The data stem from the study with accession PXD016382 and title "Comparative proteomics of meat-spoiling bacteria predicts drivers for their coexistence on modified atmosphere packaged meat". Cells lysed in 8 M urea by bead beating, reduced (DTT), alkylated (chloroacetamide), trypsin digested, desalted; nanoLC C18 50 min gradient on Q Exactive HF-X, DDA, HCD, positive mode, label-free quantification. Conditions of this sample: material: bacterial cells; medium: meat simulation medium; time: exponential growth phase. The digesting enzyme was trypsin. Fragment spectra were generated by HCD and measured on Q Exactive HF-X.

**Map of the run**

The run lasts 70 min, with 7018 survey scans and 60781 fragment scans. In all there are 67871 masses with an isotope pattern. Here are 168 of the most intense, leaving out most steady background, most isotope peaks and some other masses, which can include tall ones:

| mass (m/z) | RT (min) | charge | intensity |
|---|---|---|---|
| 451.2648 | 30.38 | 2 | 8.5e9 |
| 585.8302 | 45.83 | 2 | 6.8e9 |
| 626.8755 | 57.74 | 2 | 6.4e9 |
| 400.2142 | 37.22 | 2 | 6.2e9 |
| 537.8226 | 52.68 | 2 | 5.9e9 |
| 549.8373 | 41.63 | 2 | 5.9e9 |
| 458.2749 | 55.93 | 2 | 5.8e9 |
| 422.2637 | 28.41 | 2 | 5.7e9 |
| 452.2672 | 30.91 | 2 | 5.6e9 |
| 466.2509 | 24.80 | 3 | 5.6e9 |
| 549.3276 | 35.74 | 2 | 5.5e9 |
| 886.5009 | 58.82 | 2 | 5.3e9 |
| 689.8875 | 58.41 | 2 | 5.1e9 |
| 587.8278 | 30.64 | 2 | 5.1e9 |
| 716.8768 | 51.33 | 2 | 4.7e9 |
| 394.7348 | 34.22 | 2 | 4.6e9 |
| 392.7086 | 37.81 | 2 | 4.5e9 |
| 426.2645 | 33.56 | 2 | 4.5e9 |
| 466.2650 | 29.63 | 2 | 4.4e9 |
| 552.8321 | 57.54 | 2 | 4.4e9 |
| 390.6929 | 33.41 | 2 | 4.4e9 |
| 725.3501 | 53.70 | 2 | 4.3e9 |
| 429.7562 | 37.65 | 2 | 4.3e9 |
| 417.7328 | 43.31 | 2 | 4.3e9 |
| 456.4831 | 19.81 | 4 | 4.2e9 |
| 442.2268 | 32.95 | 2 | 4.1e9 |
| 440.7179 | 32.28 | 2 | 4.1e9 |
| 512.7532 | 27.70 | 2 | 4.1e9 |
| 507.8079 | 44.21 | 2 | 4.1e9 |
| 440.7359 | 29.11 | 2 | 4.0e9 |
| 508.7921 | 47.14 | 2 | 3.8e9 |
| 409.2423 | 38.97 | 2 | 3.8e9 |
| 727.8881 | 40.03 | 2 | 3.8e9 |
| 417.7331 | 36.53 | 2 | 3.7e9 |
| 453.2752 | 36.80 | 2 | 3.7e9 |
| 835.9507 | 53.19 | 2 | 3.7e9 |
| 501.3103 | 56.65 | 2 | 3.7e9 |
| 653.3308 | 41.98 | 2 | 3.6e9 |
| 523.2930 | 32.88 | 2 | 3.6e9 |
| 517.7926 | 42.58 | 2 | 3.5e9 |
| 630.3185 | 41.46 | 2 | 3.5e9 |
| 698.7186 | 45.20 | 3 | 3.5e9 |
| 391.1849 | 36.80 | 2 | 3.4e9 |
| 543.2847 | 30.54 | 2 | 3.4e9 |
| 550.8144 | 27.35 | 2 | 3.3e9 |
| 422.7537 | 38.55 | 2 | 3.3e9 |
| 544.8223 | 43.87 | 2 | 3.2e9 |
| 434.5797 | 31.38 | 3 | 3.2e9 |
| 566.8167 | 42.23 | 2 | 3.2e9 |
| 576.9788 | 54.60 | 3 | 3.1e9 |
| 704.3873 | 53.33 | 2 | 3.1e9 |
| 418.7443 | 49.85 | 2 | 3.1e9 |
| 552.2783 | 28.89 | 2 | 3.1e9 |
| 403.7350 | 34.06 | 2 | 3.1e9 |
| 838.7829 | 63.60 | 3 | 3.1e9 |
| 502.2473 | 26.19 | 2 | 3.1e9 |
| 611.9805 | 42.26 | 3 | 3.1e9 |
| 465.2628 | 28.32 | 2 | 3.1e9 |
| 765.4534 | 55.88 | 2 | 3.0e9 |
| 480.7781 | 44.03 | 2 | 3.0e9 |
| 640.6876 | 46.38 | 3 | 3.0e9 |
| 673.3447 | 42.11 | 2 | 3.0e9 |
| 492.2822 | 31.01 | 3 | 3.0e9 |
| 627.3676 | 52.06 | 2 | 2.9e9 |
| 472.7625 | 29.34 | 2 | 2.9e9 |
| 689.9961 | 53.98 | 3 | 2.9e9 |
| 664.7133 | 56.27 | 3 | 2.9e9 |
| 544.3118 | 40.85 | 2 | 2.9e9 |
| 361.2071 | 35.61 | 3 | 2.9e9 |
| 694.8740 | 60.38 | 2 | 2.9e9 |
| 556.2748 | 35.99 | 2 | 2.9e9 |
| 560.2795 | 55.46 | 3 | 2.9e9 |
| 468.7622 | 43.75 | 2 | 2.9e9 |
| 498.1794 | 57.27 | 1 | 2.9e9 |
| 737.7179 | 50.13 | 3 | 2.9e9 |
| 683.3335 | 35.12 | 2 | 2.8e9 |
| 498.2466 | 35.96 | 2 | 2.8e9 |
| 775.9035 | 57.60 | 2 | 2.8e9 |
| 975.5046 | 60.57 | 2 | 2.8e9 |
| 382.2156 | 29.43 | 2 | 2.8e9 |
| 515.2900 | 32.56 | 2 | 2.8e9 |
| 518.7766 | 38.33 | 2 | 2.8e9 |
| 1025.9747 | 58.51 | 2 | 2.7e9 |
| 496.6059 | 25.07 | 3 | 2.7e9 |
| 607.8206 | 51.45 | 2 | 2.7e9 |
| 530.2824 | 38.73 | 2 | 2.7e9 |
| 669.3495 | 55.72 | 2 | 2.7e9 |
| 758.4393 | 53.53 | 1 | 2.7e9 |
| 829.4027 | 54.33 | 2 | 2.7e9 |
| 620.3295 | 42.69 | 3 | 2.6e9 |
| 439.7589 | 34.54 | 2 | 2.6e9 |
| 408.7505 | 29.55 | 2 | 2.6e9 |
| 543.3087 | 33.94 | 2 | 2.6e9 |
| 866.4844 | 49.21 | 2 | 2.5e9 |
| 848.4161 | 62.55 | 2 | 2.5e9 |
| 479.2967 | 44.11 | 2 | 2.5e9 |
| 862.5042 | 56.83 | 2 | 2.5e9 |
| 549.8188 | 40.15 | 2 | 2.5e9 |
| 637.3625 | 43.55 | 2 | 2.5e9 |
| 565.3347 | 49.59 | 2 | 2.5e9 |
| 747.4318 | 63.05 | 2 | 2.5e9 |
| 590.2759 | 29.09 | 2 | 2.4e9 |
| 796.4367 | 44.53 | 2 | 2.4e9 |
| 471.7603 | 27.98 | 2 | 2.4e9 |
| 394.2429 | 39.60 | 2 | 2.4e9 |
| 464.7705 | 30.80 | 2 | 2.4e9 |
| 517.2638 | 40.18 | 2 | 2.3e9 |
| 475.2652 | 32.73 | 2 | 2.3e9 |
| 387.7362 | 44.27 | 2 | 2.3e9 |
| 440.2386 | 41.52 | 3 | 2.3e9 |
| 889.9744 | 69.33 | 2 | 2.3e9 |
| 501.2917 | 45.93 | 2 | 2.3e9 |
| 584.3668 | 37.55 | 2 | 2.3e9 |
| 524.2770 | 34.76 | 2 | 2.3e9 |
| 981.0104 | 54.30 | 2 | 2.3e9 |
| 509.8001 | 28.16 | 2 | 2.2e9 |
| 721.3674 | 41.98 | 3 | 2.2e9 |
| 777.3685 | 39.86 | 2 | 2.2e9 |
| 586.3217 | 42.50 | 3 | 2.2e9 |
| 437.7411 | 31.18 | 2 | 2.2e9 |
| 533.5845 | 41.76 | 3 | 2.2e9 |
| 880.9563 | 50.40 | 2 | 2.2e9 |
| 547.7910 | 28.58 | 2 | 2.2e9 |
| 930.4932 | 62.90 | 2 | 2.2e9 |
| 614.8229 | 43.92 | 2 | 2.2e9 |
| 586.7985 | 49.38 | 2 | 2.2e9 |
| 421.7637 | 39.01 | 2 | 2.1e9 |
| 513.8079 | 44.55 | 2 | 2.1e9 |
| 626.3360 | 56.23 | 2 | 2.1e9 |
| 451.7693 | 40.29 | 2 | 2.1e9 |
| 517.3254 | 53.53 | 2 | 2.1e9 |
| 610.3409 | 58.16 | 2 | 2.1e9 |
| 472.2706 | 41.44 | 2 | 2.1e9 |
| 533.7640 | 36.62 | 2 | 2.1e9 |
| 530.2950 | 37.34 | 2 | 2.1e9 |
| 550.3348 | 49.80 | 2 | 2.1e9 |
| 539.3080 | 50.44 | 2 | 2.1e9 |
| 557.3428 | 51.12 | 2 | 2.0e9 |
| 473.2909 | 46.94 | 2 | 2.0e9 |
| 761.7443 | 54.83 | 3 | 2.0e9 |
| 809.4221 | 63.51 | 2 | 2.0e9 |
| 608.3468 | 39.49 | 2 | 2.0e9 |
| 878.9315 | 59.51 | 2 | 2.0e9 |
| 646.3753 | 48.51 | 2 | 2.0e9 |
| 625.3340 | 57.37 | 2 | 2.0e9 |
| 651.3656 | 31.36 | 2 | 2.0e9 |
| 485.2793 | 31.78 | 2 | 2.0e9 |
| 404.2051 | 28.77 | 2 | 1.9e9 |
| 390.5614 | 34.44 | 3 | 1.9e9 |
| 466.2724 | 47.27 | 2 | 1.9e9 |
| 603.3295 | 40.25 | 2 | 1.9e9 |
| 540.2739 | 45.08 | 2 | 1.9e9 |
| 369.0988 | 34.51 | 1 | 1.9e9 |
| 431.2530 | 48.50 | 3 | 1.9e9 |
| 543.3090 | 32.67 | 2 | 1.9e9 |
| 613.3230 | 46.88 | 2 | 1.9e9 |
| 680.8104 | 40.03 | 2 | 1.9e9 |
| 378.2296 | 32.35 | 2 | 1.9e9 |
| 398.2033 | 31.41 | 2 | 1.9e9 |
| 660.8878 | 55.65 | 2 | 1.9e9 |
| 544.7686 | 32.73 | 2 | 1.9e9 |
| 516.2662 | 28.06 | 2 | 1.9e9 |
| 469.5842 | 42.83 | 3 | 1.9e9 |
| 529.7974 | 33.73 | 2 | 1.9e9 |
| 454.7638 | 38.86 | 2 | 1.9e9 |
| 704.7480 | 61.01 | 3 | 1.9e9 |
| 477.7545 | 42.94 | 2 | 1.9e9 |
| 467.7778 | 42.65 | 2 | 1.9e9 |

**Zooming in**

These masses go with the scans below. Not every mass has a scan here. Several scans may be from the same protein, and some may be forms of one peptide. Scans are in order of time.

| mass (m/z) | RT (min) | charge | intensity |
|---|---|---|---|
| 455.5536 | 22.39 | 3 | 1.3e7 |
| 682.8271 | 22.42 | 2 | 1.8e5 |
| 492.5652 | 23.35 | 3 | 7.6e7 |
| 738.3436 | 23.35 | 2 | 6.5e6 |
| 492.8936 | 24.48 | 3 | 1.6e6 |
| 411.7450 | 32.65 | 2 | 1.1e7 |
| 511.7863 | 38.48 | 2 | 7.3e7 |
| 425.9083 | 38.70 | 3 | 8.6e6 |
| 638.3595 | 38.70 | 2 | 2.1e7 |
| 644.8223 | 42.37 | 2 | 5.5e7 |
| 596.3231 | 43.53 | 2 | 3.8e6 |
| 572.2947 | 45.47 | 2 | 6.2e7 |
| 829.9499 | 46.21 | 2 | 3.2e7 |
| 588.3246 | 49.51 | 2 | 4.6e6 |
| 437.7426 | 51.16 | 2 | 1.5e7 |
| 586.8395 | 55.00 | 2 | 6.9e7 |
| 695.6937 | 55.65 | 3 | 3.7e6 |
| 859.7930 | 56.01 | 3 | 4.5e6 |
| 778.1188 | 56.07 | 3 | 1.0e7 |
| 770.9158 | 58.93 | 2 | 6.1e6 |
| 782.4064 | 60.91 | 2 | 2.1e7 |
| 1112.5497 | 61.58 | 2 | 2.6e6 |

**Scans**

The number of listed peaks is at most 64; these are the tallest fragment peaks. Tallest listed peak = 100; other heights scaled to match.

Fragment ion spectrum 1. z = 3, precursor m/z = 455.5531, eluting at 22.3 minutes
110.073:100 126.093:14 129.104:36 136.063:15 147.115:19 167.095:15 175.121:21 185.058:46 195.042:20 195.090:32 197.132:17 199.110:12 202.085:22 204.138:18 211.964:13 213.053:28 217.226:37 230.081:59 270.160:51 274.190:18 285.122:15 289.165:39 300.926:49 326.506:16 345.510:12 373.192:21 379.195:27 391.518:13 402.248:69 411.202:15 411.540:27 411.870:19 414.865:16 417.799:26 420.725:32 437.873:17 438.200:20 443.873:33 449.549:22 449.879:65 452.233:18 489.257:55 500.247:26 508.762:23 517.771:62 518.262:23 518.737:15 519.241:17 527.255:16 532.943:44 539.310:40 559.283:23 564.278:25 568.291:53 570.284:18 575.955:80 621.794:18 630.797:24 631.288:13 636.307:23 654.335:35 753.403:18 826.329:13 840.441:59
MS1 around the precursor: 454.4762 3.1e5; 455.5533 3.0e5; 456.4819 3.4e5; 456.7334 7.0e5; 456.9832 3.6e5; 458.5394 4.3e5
Leading candidate: DNTGHSVDHINR (0.99)
Source protein: HD domain-containing protein (KII88_02170, A0AB35FXY7)
Matched peaks:
110.073  H immonium
402.248  y3
449.879  parent-NH3^3
517.771  y9^2
840.441  y7
230.081  b2
489.257  y8^2
568.291  y10^2
270.160  y4^2
539.310  y4
289.165  y2
654.335  y5
195.090  int GH
420.725  y7^2
213.053  b2-NH3
379.195  y10^3
508.762  y9-H2O^2
559.283  y10-H2O^2
449.549  parent-H2O^3
202.085  a2
175.121  y1
753.403  y6
167.095  int GH-CO
826.329  b8
345.510  y9^3

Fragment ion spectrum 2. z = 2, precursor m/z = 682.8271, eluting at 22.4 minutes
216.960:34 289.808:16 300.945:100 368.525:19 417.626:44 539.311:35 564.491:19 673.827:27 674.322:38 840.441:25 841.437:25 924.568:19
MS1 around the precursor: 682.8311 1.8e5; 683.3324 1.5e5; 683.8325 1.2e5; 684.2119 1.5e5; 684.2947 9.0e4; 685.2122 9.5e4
Leading candidate: DNTGHSVDHINR (0.60); alternatively something unlisted (0.40)
Source protein: HD domain-containing protein (KII88_02170, A0AB35FXY7), if the peptide is right
Matched peaks:
539.311  y4
841.437  y7 iso1
840.441  y7

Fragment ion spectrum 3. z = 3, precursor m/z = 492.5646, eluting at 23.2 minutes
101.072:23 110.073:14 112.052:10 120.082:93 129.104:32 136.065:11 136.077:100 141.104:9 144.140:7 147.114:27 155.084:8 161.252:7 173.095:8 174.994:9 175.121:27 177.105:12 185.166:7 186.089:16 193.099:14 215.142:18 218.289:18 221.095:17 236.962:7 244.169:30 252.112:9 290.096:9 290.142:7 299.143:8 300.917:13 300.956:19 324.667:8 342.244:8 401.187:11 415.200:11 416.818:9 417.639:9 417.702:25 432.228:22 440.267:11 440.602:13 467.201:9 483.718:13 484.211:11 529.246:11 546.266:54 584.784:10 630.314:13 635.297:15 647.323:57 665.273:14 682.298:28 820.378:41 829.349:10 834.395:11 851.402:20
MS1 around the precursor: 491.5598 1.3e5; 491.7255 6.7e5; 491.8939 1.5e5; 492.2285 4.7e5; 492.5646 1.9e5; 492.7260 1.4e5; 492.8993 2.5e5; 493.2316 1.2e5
Leading candidate: TNHNSAGFTNQER (0.99)
Source protein: Exodeoxyribonuclease III (xth, A0AB35G034)
Matched peaks:
120.082  F immonium
647.323  y5
546.266  y4
682.298  b7
175.121  y1
417.702  y7-NH3^2
101.072  Q immonium
432.228  y3
851.402  y7
665.273  b7-NH3
110.073  H immonium
415.200  y3-NH3
529.246  y4-NH3
834.395  y7-NH3
829.349  b8
467.201  b4

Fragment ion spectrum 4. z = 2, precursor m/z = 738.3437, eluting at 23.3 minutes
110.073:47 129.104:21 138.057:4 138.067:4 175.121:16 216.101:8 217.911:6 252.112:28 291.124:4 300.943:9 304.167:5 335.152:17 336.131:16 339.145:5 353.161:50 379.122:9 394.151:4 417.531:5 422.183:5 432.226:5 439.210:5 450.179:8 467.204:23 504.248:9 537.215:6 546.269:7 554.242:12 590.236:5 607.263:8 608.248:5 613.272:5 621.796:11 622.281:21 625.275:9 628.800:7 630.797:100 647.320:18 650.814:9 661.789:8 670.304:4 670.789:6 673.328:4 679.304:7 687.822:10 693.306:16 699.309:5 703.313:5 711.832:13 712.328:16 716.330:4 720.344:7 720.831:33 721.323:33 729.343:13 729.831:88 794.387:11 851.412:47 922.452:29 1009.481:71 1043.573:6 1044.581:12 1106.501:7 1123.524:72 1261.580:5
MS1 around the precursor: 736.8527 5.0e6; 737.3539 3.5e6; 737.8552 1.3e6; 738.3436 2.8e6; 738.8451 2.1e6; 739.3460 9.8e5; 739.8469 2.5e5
The same neutral mass as scan 3, at another charge and at about the same time. Shared peaks include scan 3's b4, y1, y3, y4, y5 and y7.
Leading candidate: TNHNSAGFTNQER (0.99)
Source protein: Exodeoxyribonuclease III (xth, A0AB35G034)
Matched peaks:
630.797  y11^2
729.831  parent-NH3^2
1123.524  y10
1009.481  y9
353.161  b3
851.412  y7
110.073  H immonium
922.452  y8
252.112  int NH
467.204  b4
622.281  y11-NH3^2
647.320  y5
335.152  b3-H2O
175.121  y1
336.131  b3-NH3
729.343  parent-H2O^2
554.242  b5
794.387  y6
621.796  y11-H2O^2
687.822  y12^2
625.275  b6
607.263  b6-H2O
450.179  b4-NH3
216.101  b2
679.304  y12-NH3^2
1106.501  y10-NH3
546.269  y4
537.215  b5-NH3
608.248  b6-NH3
339.145  int HNS
304.167  y2
439.210  a4
432.226  y3

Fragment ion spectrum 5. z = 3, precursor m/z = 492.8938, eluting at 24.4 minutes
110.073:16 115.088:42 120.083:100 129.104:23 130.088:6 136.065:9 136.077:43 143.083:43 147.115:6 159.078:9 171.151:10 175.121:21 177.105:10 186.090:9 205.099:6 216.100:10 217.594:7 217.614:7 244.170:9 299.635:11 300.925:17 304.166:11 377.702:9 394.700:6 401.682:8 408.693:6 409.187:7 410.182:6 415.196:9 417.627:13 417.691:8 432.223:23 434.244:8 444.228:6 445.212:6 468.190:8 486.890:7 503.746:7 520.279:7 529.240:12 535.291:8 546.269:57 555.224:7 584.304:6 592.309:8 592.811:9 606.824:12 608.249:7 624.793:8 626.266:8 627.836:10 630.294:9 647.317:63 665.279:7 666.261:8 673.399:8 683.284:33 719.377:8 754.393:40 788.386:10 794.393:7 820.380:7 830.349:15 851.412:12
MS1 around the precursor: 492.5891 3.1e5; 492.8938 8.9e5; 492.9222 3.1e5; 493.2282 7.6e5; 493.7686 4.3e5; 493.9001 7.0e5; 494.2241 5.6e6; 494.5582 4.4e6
Against scan 4, the neutral mass is about 0.99 Da heavier. Shared peaks include scan 4's b2, y1, y2, y3, y4, y5, y6 and y7. Moved by the same mass: that scan's b4 to 468.190, b5 to 555.224, b6 to 626.266.
Leading candidate: TNHN[Deamidated]SAGFTNQER (0.80); alternatively TN[Deamidated]HNSAGFTNQER (0.20)
The doubt is over which residue is modified.
Source protein: Exodeoxyribonuclease III (xth, A0AB35G034)
Matched peaks for the leading candidate:
120.083  F immonium
647.317  y5
546.269  y4
683.284  b7
432.223  y3
175.121  y1
110.073  H immonium
830.349  b8
529.240  y4-NH3
851.412  y7
304.166  y2
177.105  int GF-CO
216.100  b2
630.294  y5-NH3
159.078  int SA
415.196  y3-NH3
666.261  b7-NH3
468.190  b4
626.266  b6
794.393  y6
555.224  b5
486.890  parent-H2O^3
665.279  b7-H2O
608.249  b6-H2O
205.099  int GF

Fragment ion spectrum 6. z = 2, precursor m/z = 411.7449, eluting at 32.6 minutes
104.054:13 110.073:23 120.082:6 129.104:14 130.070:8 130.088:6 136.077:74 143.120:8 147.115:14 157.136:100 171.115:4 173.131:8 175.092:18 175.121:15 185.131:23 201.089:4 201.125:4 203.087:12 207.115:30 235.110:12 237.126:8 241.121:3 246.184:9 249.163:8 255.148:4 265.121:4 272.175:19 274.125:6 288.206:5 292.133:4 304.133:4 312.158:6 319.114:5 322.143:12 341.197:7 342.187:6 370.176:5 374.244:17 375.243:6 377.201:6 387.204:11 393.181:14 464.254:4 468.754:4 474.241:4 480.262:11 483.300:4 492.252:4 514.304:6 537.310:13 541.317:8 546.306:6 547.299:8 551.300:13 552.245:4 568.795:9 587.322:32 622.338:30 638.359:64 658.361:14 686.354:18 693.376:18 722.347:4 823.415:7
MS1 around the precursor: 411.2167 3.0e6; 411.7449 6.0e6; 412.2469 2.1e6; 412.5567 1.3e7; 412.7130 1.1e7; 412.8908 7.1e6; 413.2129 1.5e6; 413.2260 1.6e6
Leading candidate: AITYGAVK (0.99)
Source protein: HD domain-containing protein (KII88_02170, A0AB35FXY7)
Matched peaks:
157.136  a2
136.077  Y immonium
638.359  y6
185.131  b2
374.244  y4
129.104  y1-H2O
658.361  b7-H2O
147.115  y1
393.181  int TYGA
537.310  y5
322.143  int TYG
246.184  y2
130.088  y1-NH3
304.133  int TYG-H2O
292.133  int YGA
Probable co-eluting peptide: MAAAGFTR [z=2] - y1 175.121, b2 203.087, b3 274.125, y4 480.262, y5 551.300, y6 622.338, y7 693.376

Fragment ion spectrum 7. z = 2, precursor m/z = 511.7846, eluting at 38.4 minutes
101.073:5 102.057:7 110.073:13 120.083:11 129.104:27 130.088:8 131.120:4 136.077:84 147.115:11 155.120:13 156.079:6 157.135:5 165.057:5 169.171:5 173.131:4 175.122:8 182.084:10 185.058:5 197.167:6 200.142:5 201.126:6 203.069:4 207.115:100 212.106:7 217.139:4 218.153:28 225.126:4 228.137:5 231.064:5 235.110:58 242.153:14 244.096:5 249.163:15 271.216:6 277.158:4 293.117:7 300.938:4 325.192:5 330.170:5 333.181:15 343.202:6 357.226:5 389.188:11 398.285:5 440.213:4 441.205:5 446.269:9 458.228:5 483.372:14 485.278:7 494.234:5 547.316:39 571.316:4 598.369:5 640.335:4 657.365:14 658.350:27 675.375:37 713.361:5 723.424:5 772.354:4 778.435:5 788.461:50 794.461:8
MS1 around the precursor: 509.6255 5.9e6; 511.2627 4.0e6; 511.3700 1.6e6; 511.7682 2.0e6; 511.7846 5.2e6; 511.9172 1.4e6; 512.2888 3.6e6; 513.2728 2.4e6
Leading candidate: AYIQTLDAK (0.99)
Source protein: Exodeoxyribonuclease III (xth, A0AB35G034)
Matched peaks:
207.115  a2
136.077  Y immonium
235.110  b2
788.461  y7
547.316  y5
675.375  y6
218.153  y2
129.104  y1-H2O
658.350  y6-NH3
249.163  int YI-CO
333.181  y3
657.365  y6-H2O
242.153  int IQ
147.115  y1
446.269  y4
130.088  y1-NH3
201.126  y2-NH3
343.202  int IQT
330.170  int TLD
101.073  Q immonium
458.228  int QTLD
325.192  int IQT-H2O
200.142  y2-H2O
277.158  int YI

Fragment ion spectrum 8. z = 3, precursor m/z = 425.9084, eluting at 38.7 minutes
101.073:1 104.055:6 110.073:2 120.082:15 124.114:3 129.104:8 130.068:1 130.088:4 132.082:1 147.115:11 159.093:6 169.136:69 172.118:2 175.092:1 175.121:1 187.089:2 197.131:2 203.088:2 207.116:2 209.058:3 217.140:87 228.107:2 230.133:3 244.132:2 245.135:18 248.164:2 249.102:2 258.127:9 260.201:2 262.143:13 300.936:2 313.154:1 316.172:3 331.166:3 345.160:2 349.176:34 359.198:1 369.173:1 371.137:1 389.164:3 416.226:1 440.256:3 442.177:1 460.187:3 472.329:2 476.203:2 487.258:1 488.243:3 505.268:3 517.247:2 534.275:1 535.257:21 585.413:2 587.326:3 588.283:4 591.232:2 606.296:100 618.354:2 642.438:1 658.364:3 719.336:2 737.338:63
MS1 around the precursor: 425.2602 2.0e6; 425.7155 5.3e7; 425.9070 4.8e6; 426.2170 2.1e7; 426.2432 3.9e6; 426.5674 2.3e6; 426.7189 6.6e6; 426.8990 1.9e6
Leading candidate: KPDVFAIQETK (0.90)
Source protein: Exodeoxyribonuclease III (xth, A0AB35G034)
Matched peaks:
120.082  F immonium
147.115  y1
129.104  y1-H2O
130.088  y1-NH3
658.364  b6
488.243  y4-NH3
505.268  y4
440.256  b4
587.326  b5
248.164  y2
618.354  y5
244.132  y4-H2O^2
487.258  y4-H2O
101.073  Q immonium
359.198  y3-H2O
Probable co-eluting peptide: IMAWSDK [z=2] - b2 245.135, y2 262.143, b3 316.172, y3 349.176, y4 535.257, y5 606.296, y6 737.338

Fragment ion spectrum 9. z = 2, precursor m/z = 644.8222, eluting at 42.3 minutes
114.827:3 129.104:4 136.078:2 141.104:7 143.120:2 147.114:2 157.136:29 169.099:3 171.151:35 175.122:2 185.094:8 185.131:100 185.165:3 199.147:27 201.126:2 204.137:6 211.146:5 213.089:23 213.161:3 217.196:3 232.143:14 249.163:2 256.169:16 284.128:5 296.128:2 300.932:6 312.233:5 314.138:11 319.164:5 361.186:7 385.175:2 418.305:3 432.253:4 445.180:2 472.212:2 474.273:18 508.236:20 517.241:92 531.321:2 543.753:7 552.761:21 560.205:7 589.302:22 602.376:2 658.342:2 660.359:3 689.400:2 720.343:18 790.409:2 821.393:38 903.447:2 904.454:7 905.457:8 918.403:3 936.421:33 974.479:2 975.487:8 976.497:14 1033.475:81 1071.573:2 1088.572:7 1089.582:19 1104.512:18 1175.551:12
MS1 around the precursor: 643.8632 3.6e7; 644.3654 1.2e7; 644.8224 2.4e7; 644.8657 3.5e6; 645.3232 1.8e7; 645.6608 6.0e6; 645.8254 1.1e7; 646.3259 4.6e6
Leading candidate: IAAPDTMDIEGR (0.99)
Source protein: Exodeoxyribonuclease III (xth, A0AB35G034)
Matched peaks:
185.131  b2
517.241  y9^2
1033.475  y9
821.393  y7
936.421  y8
157.136  a2
213.089  int PD
589.302  y5
552.761  y10^2
508.236  y9-H2O^2
1104.512  y10
474.273  y4
720.343  y6
256.169  b3
232.143  y2
1175.551  y11
314.138  int PDT
185.094  int PD-CO
141.104  int AP-CO
361.186  y3
543.753  y10-H2O^2
284.128  int APD
169.099  int AP
918.403  y8-H2O
175.122  y1
296.128  int PDT-H2O
445.180  int PDTM
385.175  int APDT
Probable co-eluting peptide: VVLANEEVIDGK [z=2] - y1 147.114, b2 199.147, y2 204.137, b3 312.233, y3 319.164, y4 432.253, y5 531.321, y8 903.447

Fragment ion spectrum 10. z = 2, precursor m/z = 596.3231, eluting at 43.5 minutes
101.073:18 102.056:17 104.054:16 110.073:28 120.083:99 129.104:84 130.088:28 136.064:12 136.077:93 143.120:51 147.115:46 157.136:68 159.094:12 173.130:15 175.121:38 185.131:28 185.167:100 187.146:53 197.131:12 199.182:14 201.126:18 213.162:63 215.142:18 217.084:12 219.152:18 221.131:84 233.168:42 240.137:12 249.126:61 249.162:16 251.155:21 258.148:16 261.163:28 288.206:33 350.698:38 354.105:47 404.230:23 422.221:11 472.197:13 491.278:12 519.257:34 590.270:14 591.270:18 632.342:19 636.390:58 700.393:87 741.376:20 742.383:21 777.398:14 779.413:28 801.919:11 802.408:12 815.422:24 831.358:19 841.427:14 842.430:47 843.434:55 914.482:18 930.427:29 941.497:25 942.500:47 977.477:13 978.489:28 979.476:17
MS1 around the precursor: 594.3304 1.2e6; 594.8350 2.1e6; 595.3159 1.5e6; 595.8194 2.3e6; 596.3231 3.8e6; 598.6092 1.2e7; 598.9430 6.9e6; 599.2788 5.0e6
Leading candidate: VLYDPAIM[Oxidation]PR as its M+1 isotope (0.50); alternatively something unlisted (0.50)
Source protein: HD domain-containing protein (KII88_02170, A0AB35FXY7), if the peptide is right
Matched peaks:
185.167  a2
136.077  Y immonium
700.393  y6
213.162  b2
636.390  y6-CH4SO
175.121  y1
350.698  y6^2
978.489  y8
815.422  y7
914.482  y8-CH4SO
104.054  M immonium

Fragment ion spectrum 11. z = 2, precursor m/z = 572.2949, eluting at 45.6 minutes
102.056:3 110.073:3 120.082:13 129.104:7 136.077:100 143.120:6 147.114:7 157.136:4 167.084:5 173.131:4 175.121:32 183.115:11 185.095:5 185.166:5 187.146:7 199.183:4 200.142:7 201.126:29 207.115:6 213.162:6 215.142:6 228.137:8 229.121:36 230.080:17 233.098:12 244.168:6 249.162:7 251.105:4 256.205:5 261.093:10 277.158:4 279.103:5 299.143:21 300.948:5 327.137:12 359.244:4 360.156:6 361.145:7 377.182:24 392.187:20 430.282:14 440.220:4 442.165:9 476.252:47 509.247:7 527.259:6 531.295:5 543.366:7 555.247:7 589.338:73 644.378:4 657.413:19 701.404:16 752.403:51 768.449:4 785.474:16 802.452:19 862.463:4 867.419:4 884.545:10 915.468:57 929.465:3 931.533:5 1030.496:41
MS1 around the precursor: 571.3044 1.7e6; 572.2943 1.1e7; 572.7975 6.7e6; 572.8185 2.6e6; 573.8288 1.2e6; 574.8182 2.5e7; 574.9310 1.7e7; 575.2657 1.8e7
Leading candidate: IDYYLVSDR (0.99)
Source protein: Exodeoxyribonuclease III (xth, A0AB35G034)
Matched peaks:
136.077  Y immonium
589.338  y5
915.468  y7
752.403  y6
476.252  y4
1030.496  y8
229.121  b2
175.121  y1
201.126  a2
377.182  y3
299.143  int YY-CO
392.187  b3
327.137  int YY
442.165  int DYY
249.162  int YL-CO
555.247  b4
527.259  a4
213.162  int LV
360.156  y3-NH3
185.166  int LV-CO
279.103  int DY
251.105  int DY-CO
277.158  int YL
Probable co-eluting peptide: EMVQNIAALR [z=2] - b2 261.093, y3 359.244, y4 430.282, y5 543.366, y6 657.413, y7 785.474, y8 884.545

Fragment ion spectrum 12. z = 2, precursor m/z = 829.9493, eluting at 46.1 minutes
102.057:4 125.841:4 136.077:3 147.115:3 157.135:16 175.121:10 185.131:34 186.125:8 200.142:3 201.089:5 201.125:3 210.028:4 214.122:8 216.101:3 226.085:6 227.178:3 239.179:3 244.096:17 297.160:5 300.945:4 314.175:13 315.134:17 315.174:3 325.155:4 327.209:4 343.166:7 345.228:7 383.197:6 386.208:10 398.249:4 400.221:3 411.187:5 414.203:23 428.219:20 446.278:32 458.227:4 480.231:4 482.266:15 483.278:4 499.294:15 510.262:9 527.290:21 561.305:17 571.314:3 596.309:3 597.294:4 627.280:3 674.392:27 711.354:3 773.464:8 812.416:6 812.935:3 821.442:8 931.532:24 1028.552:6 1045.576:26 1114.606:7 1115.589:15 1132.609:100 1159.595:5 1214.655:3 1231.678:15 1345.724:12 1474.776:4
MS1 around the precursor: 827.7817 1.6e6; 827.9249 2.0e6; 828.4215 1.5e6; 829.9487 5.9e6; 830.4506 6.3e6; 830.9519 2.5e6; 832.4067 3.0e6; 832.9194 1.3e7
Leading candidate: IAENVSNTGVLDTGLR (0.99)
Source protein: Exodeoxyribonuclease III (xth, A0AB35G034)
Matched peaks:
1132.609  y11
185.131  b2
446.278  y4
674.392  y6
1045.576  y10
931.532  y9
414.203  int AENV
527.290  b5
428.219  b4
244.096  int EN
561.305  y5
315.134  int AEN
157.135  a2
1115.589  y11-NH3
499.294  a5
1231.678  y12
314.175  b3
1345.724  y13
175.121  y1
510.262  b5-NH3
773.464  y7
186.125  int NV-CO
214.122  int NV
821.442  parent-NH3^2
343.166  int ENV
345.228  y3
1114.606  y11-H2O
226.085  int EN-H2O
1028.552  y10-NH3
201.089  int AE
325.155  int ENV-H2O
597.294  b6-NH3
1474.776  y14
102.057  E immonium
400.221  a4
596.309  b6-H2O
216.101  int NT
1214.655  y12-NH3

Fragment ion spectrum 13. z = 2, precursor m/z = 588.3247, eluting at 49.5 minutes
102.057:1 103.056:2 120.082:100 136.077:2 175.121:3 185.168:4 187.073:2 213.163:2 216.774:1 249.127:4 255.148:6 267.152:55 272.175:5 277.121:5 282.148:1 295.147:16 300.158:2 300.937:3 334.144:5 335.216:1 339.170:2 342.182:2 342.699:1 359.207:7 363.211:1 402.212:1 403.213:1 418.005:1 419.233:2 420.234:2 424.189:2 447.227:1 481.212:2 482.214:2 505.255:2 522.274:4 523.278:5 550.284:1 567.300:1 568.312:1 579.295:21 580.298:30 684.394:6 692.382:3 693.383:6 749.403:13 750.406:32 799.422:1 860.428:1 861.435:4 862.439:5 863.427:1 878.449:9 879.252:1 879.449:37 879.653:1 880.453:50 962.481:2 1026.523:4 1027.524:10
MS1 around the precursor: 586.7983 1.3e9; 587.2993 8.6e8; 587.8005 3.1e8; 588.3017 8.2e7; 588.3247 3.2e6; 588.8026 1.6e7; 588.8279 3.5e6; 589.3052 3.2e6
Leading candidate: VLYDPAIMPR as its M+1 isotope (0.70); alternatively something unlisted (0.30)
Source protein: HD domain-containing protein (KII88_02170, A0AB35FXY7), if the peptide is right
Matched peaks:
255.148  y2-NH3
684.394  y6
272.175  y2
185.168  a2
175.121  y1
136.077  Y immonium
213.163  b2
962.481  y8
403.213  y3
342.699  y6^2
799.422  y7

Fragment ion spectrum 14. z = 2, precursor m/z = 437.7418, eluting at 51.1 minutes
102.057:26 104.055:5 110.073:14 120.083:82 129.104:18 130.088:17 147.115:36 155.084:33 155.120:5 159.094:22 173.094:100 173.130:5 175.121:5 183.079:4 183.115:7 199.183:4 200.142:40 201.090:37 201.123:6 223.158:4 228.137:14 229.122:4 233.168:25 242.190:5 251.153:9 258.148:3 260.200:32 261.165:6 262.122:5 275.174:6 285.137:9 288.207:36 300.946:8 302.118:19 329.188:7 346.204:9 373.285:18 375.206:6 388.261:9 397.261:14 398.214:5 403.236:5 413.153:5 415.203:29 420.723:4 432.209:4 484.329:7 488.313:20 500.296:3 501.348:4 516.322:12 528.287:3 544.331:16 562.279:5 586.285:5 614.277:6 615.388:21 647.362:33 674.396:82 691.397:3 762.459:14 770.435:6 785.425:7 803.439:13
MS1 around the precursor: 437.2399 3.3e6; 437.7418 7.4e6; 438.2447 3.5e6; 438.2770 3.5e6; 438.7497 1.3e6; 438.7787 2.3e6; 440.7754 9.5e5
Leading candidate: AEWDLLK (0.99)
Source protein: HD domain-containing protein (KII88_02170, A0AB35FXY7)
Matched peaks:
173.094  a2
674.396  y5
201.090  b2
147.115  y1
260.200  y2
415.203  int WDL
102.057  E immonium
159.094  W immonium
488.313  y4
129.104  y1-H2O
373.285  y3
130.088  y1-NH3
803.439  y6
329.188  y5-NH3^2
785.425  y6-H2O
242.190  y2-H2O
183.079  b2-H2O
528.287  int WDLL

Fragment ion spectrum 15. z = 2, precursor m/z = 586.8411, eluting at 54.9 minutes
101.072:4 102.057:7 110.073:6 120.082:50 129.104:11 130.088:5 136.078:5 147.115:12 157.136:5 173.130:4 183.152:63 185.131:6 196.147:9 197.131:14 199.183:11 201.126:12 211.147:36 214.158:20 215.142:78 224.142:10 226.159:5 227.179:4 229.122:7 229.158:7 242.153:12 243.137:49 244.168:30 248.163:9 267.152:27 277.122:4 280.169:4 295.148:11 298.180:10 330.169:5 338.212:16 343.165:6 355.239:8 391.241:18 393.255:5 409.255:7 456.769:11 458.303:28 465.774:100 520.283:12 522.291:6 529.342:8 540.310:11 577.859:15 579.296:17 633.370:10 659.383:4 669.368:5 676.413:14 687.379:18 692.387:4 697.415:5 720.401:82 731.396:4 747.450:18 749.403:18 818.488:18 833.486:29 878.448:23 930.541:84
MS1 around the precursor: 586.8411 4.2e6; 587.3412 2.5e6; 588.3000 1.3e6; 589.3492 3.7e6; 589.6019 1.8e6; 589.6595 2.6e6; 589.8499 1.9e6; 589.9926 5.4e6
Leading candidate: IEPLSIEFPK (0.99)
Source protein: Exodeoxyribonuclease III (xth, A0AB35G034)
Matched peaks:
465.774  y8^2
930.541  y8
720.401  y6
215.142  a2
183.152  int PL-CO
120.082  F immonium
243.137  b2
211.147  int PL
244.168  y2
833.486  y7
391.241  y3
687.379  int PLSIEF
201.126  int LS
520.283  y4
147.115  y1
129.104  y1-H2O
540.310  b5
456.769  y8-H2O^2
633.370  y5
298.180  int PLS
102.057  E immonium
226.159  y2-H2O
330.169  int SIE
130.088  y1-NH3
173.130  int LS-CO
277.122  int EF
280.169  int PLS-H2O
Probable co-eluting peptide: QLLAAFAPITK [z=2] - b2 242.153, y2 248.163, b3 355.239, y4 458.303, y5 529.342, y6 676.413, y7 747.450, y8 818.488

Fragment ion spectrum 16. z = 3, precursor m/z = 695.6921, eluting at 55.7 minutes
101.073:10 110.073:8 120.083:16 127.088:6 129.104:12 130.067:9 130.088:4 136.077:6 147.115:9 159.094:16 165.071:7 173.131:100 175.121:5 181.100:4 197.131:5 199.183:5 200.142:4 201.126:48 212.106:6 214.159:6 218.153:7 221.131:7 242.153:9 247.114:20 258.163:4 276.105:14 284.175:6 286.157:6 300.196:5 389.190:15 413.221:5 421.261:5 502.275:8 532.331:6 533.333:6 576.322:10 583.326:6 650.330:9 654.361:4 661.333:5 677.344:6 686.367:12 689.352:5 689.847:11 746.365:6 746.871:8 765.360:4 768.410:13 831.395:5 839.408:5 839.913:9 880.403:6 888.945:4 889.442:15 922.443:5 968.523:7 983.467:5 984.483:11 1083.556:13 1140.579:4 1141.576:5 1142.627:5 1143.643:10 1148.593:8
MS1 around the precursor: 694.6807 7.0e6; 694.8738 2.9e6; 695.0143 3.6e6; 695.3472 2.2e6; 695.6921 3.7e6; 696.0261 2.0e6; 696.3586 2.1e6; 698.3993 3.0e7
Leading candidate: M[Oxidation]QLISWNIDSINAAVEHK (0.99)
Source protein: Exodeoxyribonuclease III (xth, A0AB35G034)
Matched peaks:
159.094  W immonium
389.190  b3
889.442  b7
276.105  b2
768.410  y7
1083.556  y10
129.104  y1-H2O
101.073  Q immonium
242.153  int AAV
147.115  y1
502.275  b4
110.073  H immonium
968.523  y9
212.106  b2-CH4SO
284.175  y2
583.326  y5
1141.576  b10-CH4SO iso1
413.221  y3
130.088  y1-NH3
1140.579  b10-CH4SO
654.361  y6

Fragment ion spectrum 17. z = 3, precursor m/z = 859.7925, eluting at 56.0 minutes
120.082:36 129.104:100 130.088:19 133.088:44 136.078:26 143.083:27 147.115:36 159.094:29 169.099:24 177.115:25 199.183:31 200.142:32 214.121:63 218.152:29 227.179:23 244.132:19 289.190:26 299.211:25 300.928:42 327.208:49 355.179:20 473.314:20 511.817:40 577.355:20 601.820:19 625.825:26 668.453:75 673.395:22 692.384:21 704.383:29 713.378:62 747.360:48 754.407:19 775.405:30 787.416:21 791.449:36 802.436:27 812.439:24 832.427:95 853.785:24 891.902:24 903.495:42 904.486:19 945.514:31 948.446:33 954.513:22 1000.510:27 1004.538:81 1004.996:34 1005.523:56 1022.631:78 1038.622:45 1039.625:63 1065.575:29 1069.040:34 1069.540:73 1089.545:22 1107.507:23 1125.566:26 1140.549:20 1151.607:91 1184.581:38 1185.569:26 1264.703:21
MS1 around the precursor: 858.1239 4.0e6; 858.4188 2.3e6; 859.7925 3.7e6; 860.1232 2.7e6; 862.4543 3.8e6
Leading candidate: AAALLHDVYDDKLFTTEAEALAAK as its M+1 isotope (0.99)
Source protein: HD domain-containing protein (KII88_02170, A0AB35FXY7)
Matched peaks:
129.104  y1-H2O
1151.607  y11
1004.538  y10
1069.540  b10
214.121  b3
713.378  b13^2
327.208  b4
903.495  y9
1184.581  b11
791.449  b8
147.115  y1
120.082  F immonium
1069.040  y19^2
200.142  y2-H2O
199.183  int LL-CO
704.383  b13-H2O^2
218.152  y2
802.436  y8
1000.510  y18^2
143.083  b2
136.078  Y immonium
1125.566  y20^2
289.190  y3
299.211  a4
853.785  parent-NH3^3
227.179  int LL
673.395  y7
954.513  b9
1264.703  y12
692.384  b7
577.355  b6
473.314  y5
130.088  y1-NH3
244.132  int DK
754.407  y14^2

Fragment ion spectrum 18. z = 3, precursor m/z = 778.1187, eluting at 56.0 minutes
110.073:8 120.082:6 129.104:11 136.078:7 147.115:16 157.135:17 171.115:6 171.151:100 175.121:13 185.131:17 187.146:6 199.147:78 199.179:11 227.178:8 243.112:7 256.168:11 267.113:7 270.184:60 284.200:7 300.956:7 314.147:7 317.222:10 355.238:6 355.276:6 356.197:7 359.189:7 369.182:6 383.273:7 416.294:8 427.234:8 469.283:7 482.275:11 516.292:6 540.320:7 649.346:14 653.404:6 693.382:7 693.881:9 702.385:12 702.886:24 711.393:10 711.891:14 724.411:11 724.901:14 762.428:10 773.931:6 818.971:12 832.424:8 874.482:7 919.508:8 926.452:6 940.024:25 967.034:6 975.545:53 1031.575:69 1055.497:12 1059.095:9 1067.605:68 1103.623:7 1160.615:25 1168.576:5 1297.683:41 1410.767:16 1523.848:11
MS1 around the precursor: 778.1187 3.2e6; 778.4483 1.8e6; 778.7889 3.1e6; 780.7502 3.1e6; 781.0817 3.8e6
Leading candidate: VVALANQILIHEPSANQFIVR (0.99)
Source protein: HD domain-containing protein (KII88_02170, A0AB35FXY7)
Matched peaks:
171.151  a2
199.147  b2
1031.575  y9
1067.605  y19^2
270.184  b3
975.545  y17^2
1297.683  y11
1160.615  y10
940.024  y16^2
185.131  int AL
157.135  int AL-CO
1410.767  y12
649.346  y11^2
175.121  y1
818.971  y14^2
256.168  int ALA
1523.848  y13
762.428  y13^2
1059.095  y19-NH3^2
427.234  int LANQ
110.073  H immonium
227.178  int IL
243.112  int NQ
314.147  int ANQ
284.200  int VAL
469.283  int NQIL
383.273  b4
356.197  int NQI
267.113  int HE
874.482  y15-NH3^2
120.082  F immonium
355.238  int QIL
355.276  a4
171.115  int VA
516.292  y9^2
967.034  y17-NH3^2

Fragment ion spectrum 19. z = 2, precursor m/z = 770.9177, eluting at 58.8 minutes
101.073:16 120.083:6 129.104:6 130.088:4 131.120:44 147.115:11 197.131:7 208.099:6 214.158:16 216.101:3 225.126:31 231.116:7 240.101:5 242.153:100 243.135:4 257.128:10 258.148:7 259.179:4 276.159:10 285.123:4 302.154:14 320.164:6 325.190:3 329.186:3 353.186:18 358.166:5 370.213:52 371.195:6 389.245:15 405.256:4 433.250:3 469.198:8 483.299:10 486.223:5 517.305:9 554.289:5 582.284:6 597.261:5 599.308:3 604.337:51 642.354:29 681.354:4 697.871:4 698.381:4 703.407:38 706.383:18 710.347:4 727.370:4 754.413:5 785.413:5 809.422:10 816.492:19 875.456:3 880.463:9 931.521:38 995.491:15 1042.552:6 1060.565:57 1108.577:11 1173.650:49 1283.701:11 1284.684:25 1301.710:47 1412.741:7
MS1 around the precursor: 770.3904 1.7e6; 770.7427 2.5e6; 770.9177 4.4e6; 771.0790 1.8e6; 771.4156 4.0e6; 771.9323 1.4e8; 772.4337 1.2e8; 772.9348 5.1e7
Leading candidate: FTALLDAGFTDTLR (0.90)
Source protein: Exodeoxyribonuclease III (xth, A0AB35G034)
Matched peaks:
995.491  y9
302.154  b3-H2O
1108.577  y10
809.422  y7
880.463  y8
231.116  b2-H2O
320.164  b3
120.083  F immonium
405.256  a4
433.250  b4

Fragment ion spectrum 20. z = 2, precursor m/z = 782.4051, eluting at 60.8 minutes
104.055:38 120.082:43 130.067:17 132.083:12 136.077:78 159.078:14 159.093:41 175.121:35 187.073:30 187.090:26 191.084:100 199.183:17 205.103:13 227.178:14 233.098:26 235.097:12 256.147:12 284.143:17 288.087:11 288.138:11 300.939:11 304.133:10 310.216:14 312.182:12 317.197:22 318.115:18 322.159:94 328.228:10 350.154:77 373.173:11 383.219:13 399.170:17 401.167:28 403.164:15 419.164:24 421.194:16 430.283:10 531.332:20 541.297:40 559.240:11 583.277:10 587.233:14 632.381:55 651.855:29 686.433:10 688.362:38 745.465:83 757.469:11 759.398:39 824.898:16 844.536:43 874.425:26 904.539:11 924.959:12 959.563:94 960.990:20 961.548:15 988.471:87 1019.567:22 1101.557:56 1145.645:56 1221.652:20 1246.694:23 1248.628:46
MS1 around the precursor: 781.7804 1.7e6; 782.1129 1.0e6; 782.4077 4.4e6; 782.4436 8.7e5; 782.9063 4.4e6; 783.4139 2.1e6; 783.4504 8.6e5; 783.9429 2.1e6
Leading candidate: GEMTWDVLTTIAAR (0.99)
Source protein: Exodeoxyribonuclease III (xth, A0AB35G034)
Matched peaks:
959.563  y9
745.465  y7
1145.645  y10
632.381  y6
844.536  y8
159.093  W immonium
104.055  M immonium
175.121  y1
187.073  b2
419.164  b4
1246.694  y11
317.197  y3
531.332  y5
318.115  b3
403.164  int TWD
587.233  b5-H2O
159.078  a2
430.283  y4

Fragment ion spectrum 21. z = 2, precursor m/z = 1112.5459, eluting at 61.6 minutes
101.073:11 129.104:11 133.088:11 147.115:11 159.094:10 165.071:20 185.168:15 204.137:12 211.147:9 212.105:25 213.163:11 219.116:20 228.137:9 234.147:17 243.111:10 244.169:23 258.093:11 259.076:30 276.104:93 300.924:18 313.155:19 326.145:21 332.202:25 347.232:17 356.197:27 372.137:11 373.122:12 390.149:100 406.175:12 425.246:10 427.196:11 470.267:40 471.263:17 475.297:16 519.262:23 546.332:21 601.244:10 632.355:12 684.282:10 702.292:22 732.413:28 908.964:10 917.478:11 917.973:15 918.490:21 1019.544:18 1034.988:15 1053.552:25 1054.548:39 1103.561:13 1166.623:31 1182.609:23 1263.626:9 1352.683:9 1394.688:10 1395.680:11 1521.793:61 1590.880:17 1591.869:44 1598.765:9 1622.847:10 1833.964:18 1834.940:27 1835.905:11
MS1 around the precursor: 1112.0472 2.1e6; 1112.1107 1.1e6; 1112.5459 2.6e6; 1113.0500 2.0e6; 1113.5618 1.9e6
Leading candidate: M[Oxidation]QNPNTPEIYTWWAQISK as its M+1 isotope (0.99)
Source protein: Exodeoxyribonuclease III (xth, A0AB35G034)
Matched peaks:
390.149  b3
276.104  b2
1521.793  y12
259.076  b2-NH3
732.413  y6
212.105  b2-CH4SO
1182.609  y9
702.292  b6
546.332  y5
918.490  y7
313.155  int PNT
1833.964  y15
1019.544  y8
347.232  y3
234.147  y2
475.297  y4
917.973  y15^2 iso1
373.122  b3-NH3
129.104  y1-H2O
372.137  b3-H2O
101.073  Q immonium
147.115  y1
427.196  int NPNT
258.093  b2-H2O
917.478  y15^2
601.244  b5
243.111  int QN
1622.847  y13
684.282  b6-H2O
159.094  W immonium
908.964  y15-NH3^2

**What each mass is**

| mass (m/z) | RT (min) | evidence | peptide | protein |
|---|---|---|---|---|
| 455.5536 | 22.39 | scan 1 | DNTGHSVDHINR | HD domain-containing protein (A0AB35FXY7) |
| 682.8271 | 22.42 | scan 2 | DNTGHSVDHINR (uncertain) | HD domain-containing protein (A0AB35FXY7), if the peptide is right |
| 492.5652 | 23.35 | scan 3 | TNHNSAGFTNQER | xth |
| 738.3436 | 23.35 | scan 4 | TNHNSAGFTNQER | xth |
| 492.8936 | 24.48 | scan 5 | TNHN[Deamidated]SAGFTNQER (site uncertain) | xth |
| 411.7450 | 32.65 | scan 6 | AITYGAVK | HD domain-containing protein (A0AB35FXY7) |
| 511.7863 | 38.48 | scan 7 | AYIQTLDAK | xth |
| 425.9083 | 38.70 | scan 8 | KPDVFAIQETK | xth |
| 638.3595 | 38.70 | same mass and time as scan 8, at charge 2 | KPDVFAIQETK | xth |
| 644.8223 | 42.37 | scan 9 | IAAPDTMDIEGR | xth |
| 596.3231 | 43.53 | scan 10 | VLYDPAIM[Oxidation]PR as its M+1 isotope (uncertain) | HD domain-containing protein (A0AB35FXY7), if the peptide is right |
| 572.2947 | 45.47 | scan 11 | IDYYLVSDR | xth |
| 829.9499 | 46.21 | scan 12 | IAENVSNTGVLDTGLR | xth |
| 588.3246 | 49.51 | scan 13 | VLYDPAIMPR as its M+1 isotope (uncertain) | HD domain-containing protein (A0AB35FXY7), if the peptide is right |
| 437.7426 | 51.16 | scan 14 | AEWDLLK | HD domain-containing protein (A0AB35FXY7) |
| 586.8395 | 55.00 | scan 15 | IEPLSIEFPK | xth |
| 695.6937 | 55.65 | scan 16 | M[Oxidation]QLISWNIDSINAAVEHK | xth |
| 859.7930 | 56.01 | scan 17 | AAALLHDVYDDKLFTTEAEALAAK as its M+1 isotope | HD domain-containing protein (A0AB35FXY7) |
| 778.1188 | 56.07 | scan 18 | VVALANQILIHEPSANQFIVR | HD domain-containing protein (A0AB35FXY7) |
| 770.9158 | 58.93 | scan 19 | FTALLDAGFTDTLR | xth |
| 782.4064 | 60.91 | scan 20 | GEMTWDVLTTIAAR | xth |
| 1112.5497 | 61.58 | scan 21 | M[Oxidation]QNPNTPEIYTWWAQISK as its M+1 isotope | xth |

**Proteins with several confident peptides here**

- Scans 1, 6, 14, 17 and 18: 5 peptides of HD domain-containing protein (KII88_02170, A0AB35FXY7). These scans cover residues 18-74, 138-145 and 212-218 of its 218 residues. Scans 2, 10 and 13 may belong here too.
- Scans 3, 4, 5, 7, 8, 9, 11, 12, 15, 16, 19, 20 and 21: 11 peptides of Exodeoxyribonuclease III (xth, A0AB35G034). These scans cover residues 1-18, 22-46, 89-110, 148-156, 179-191, 194-225 and 236-260 of its 272 residues.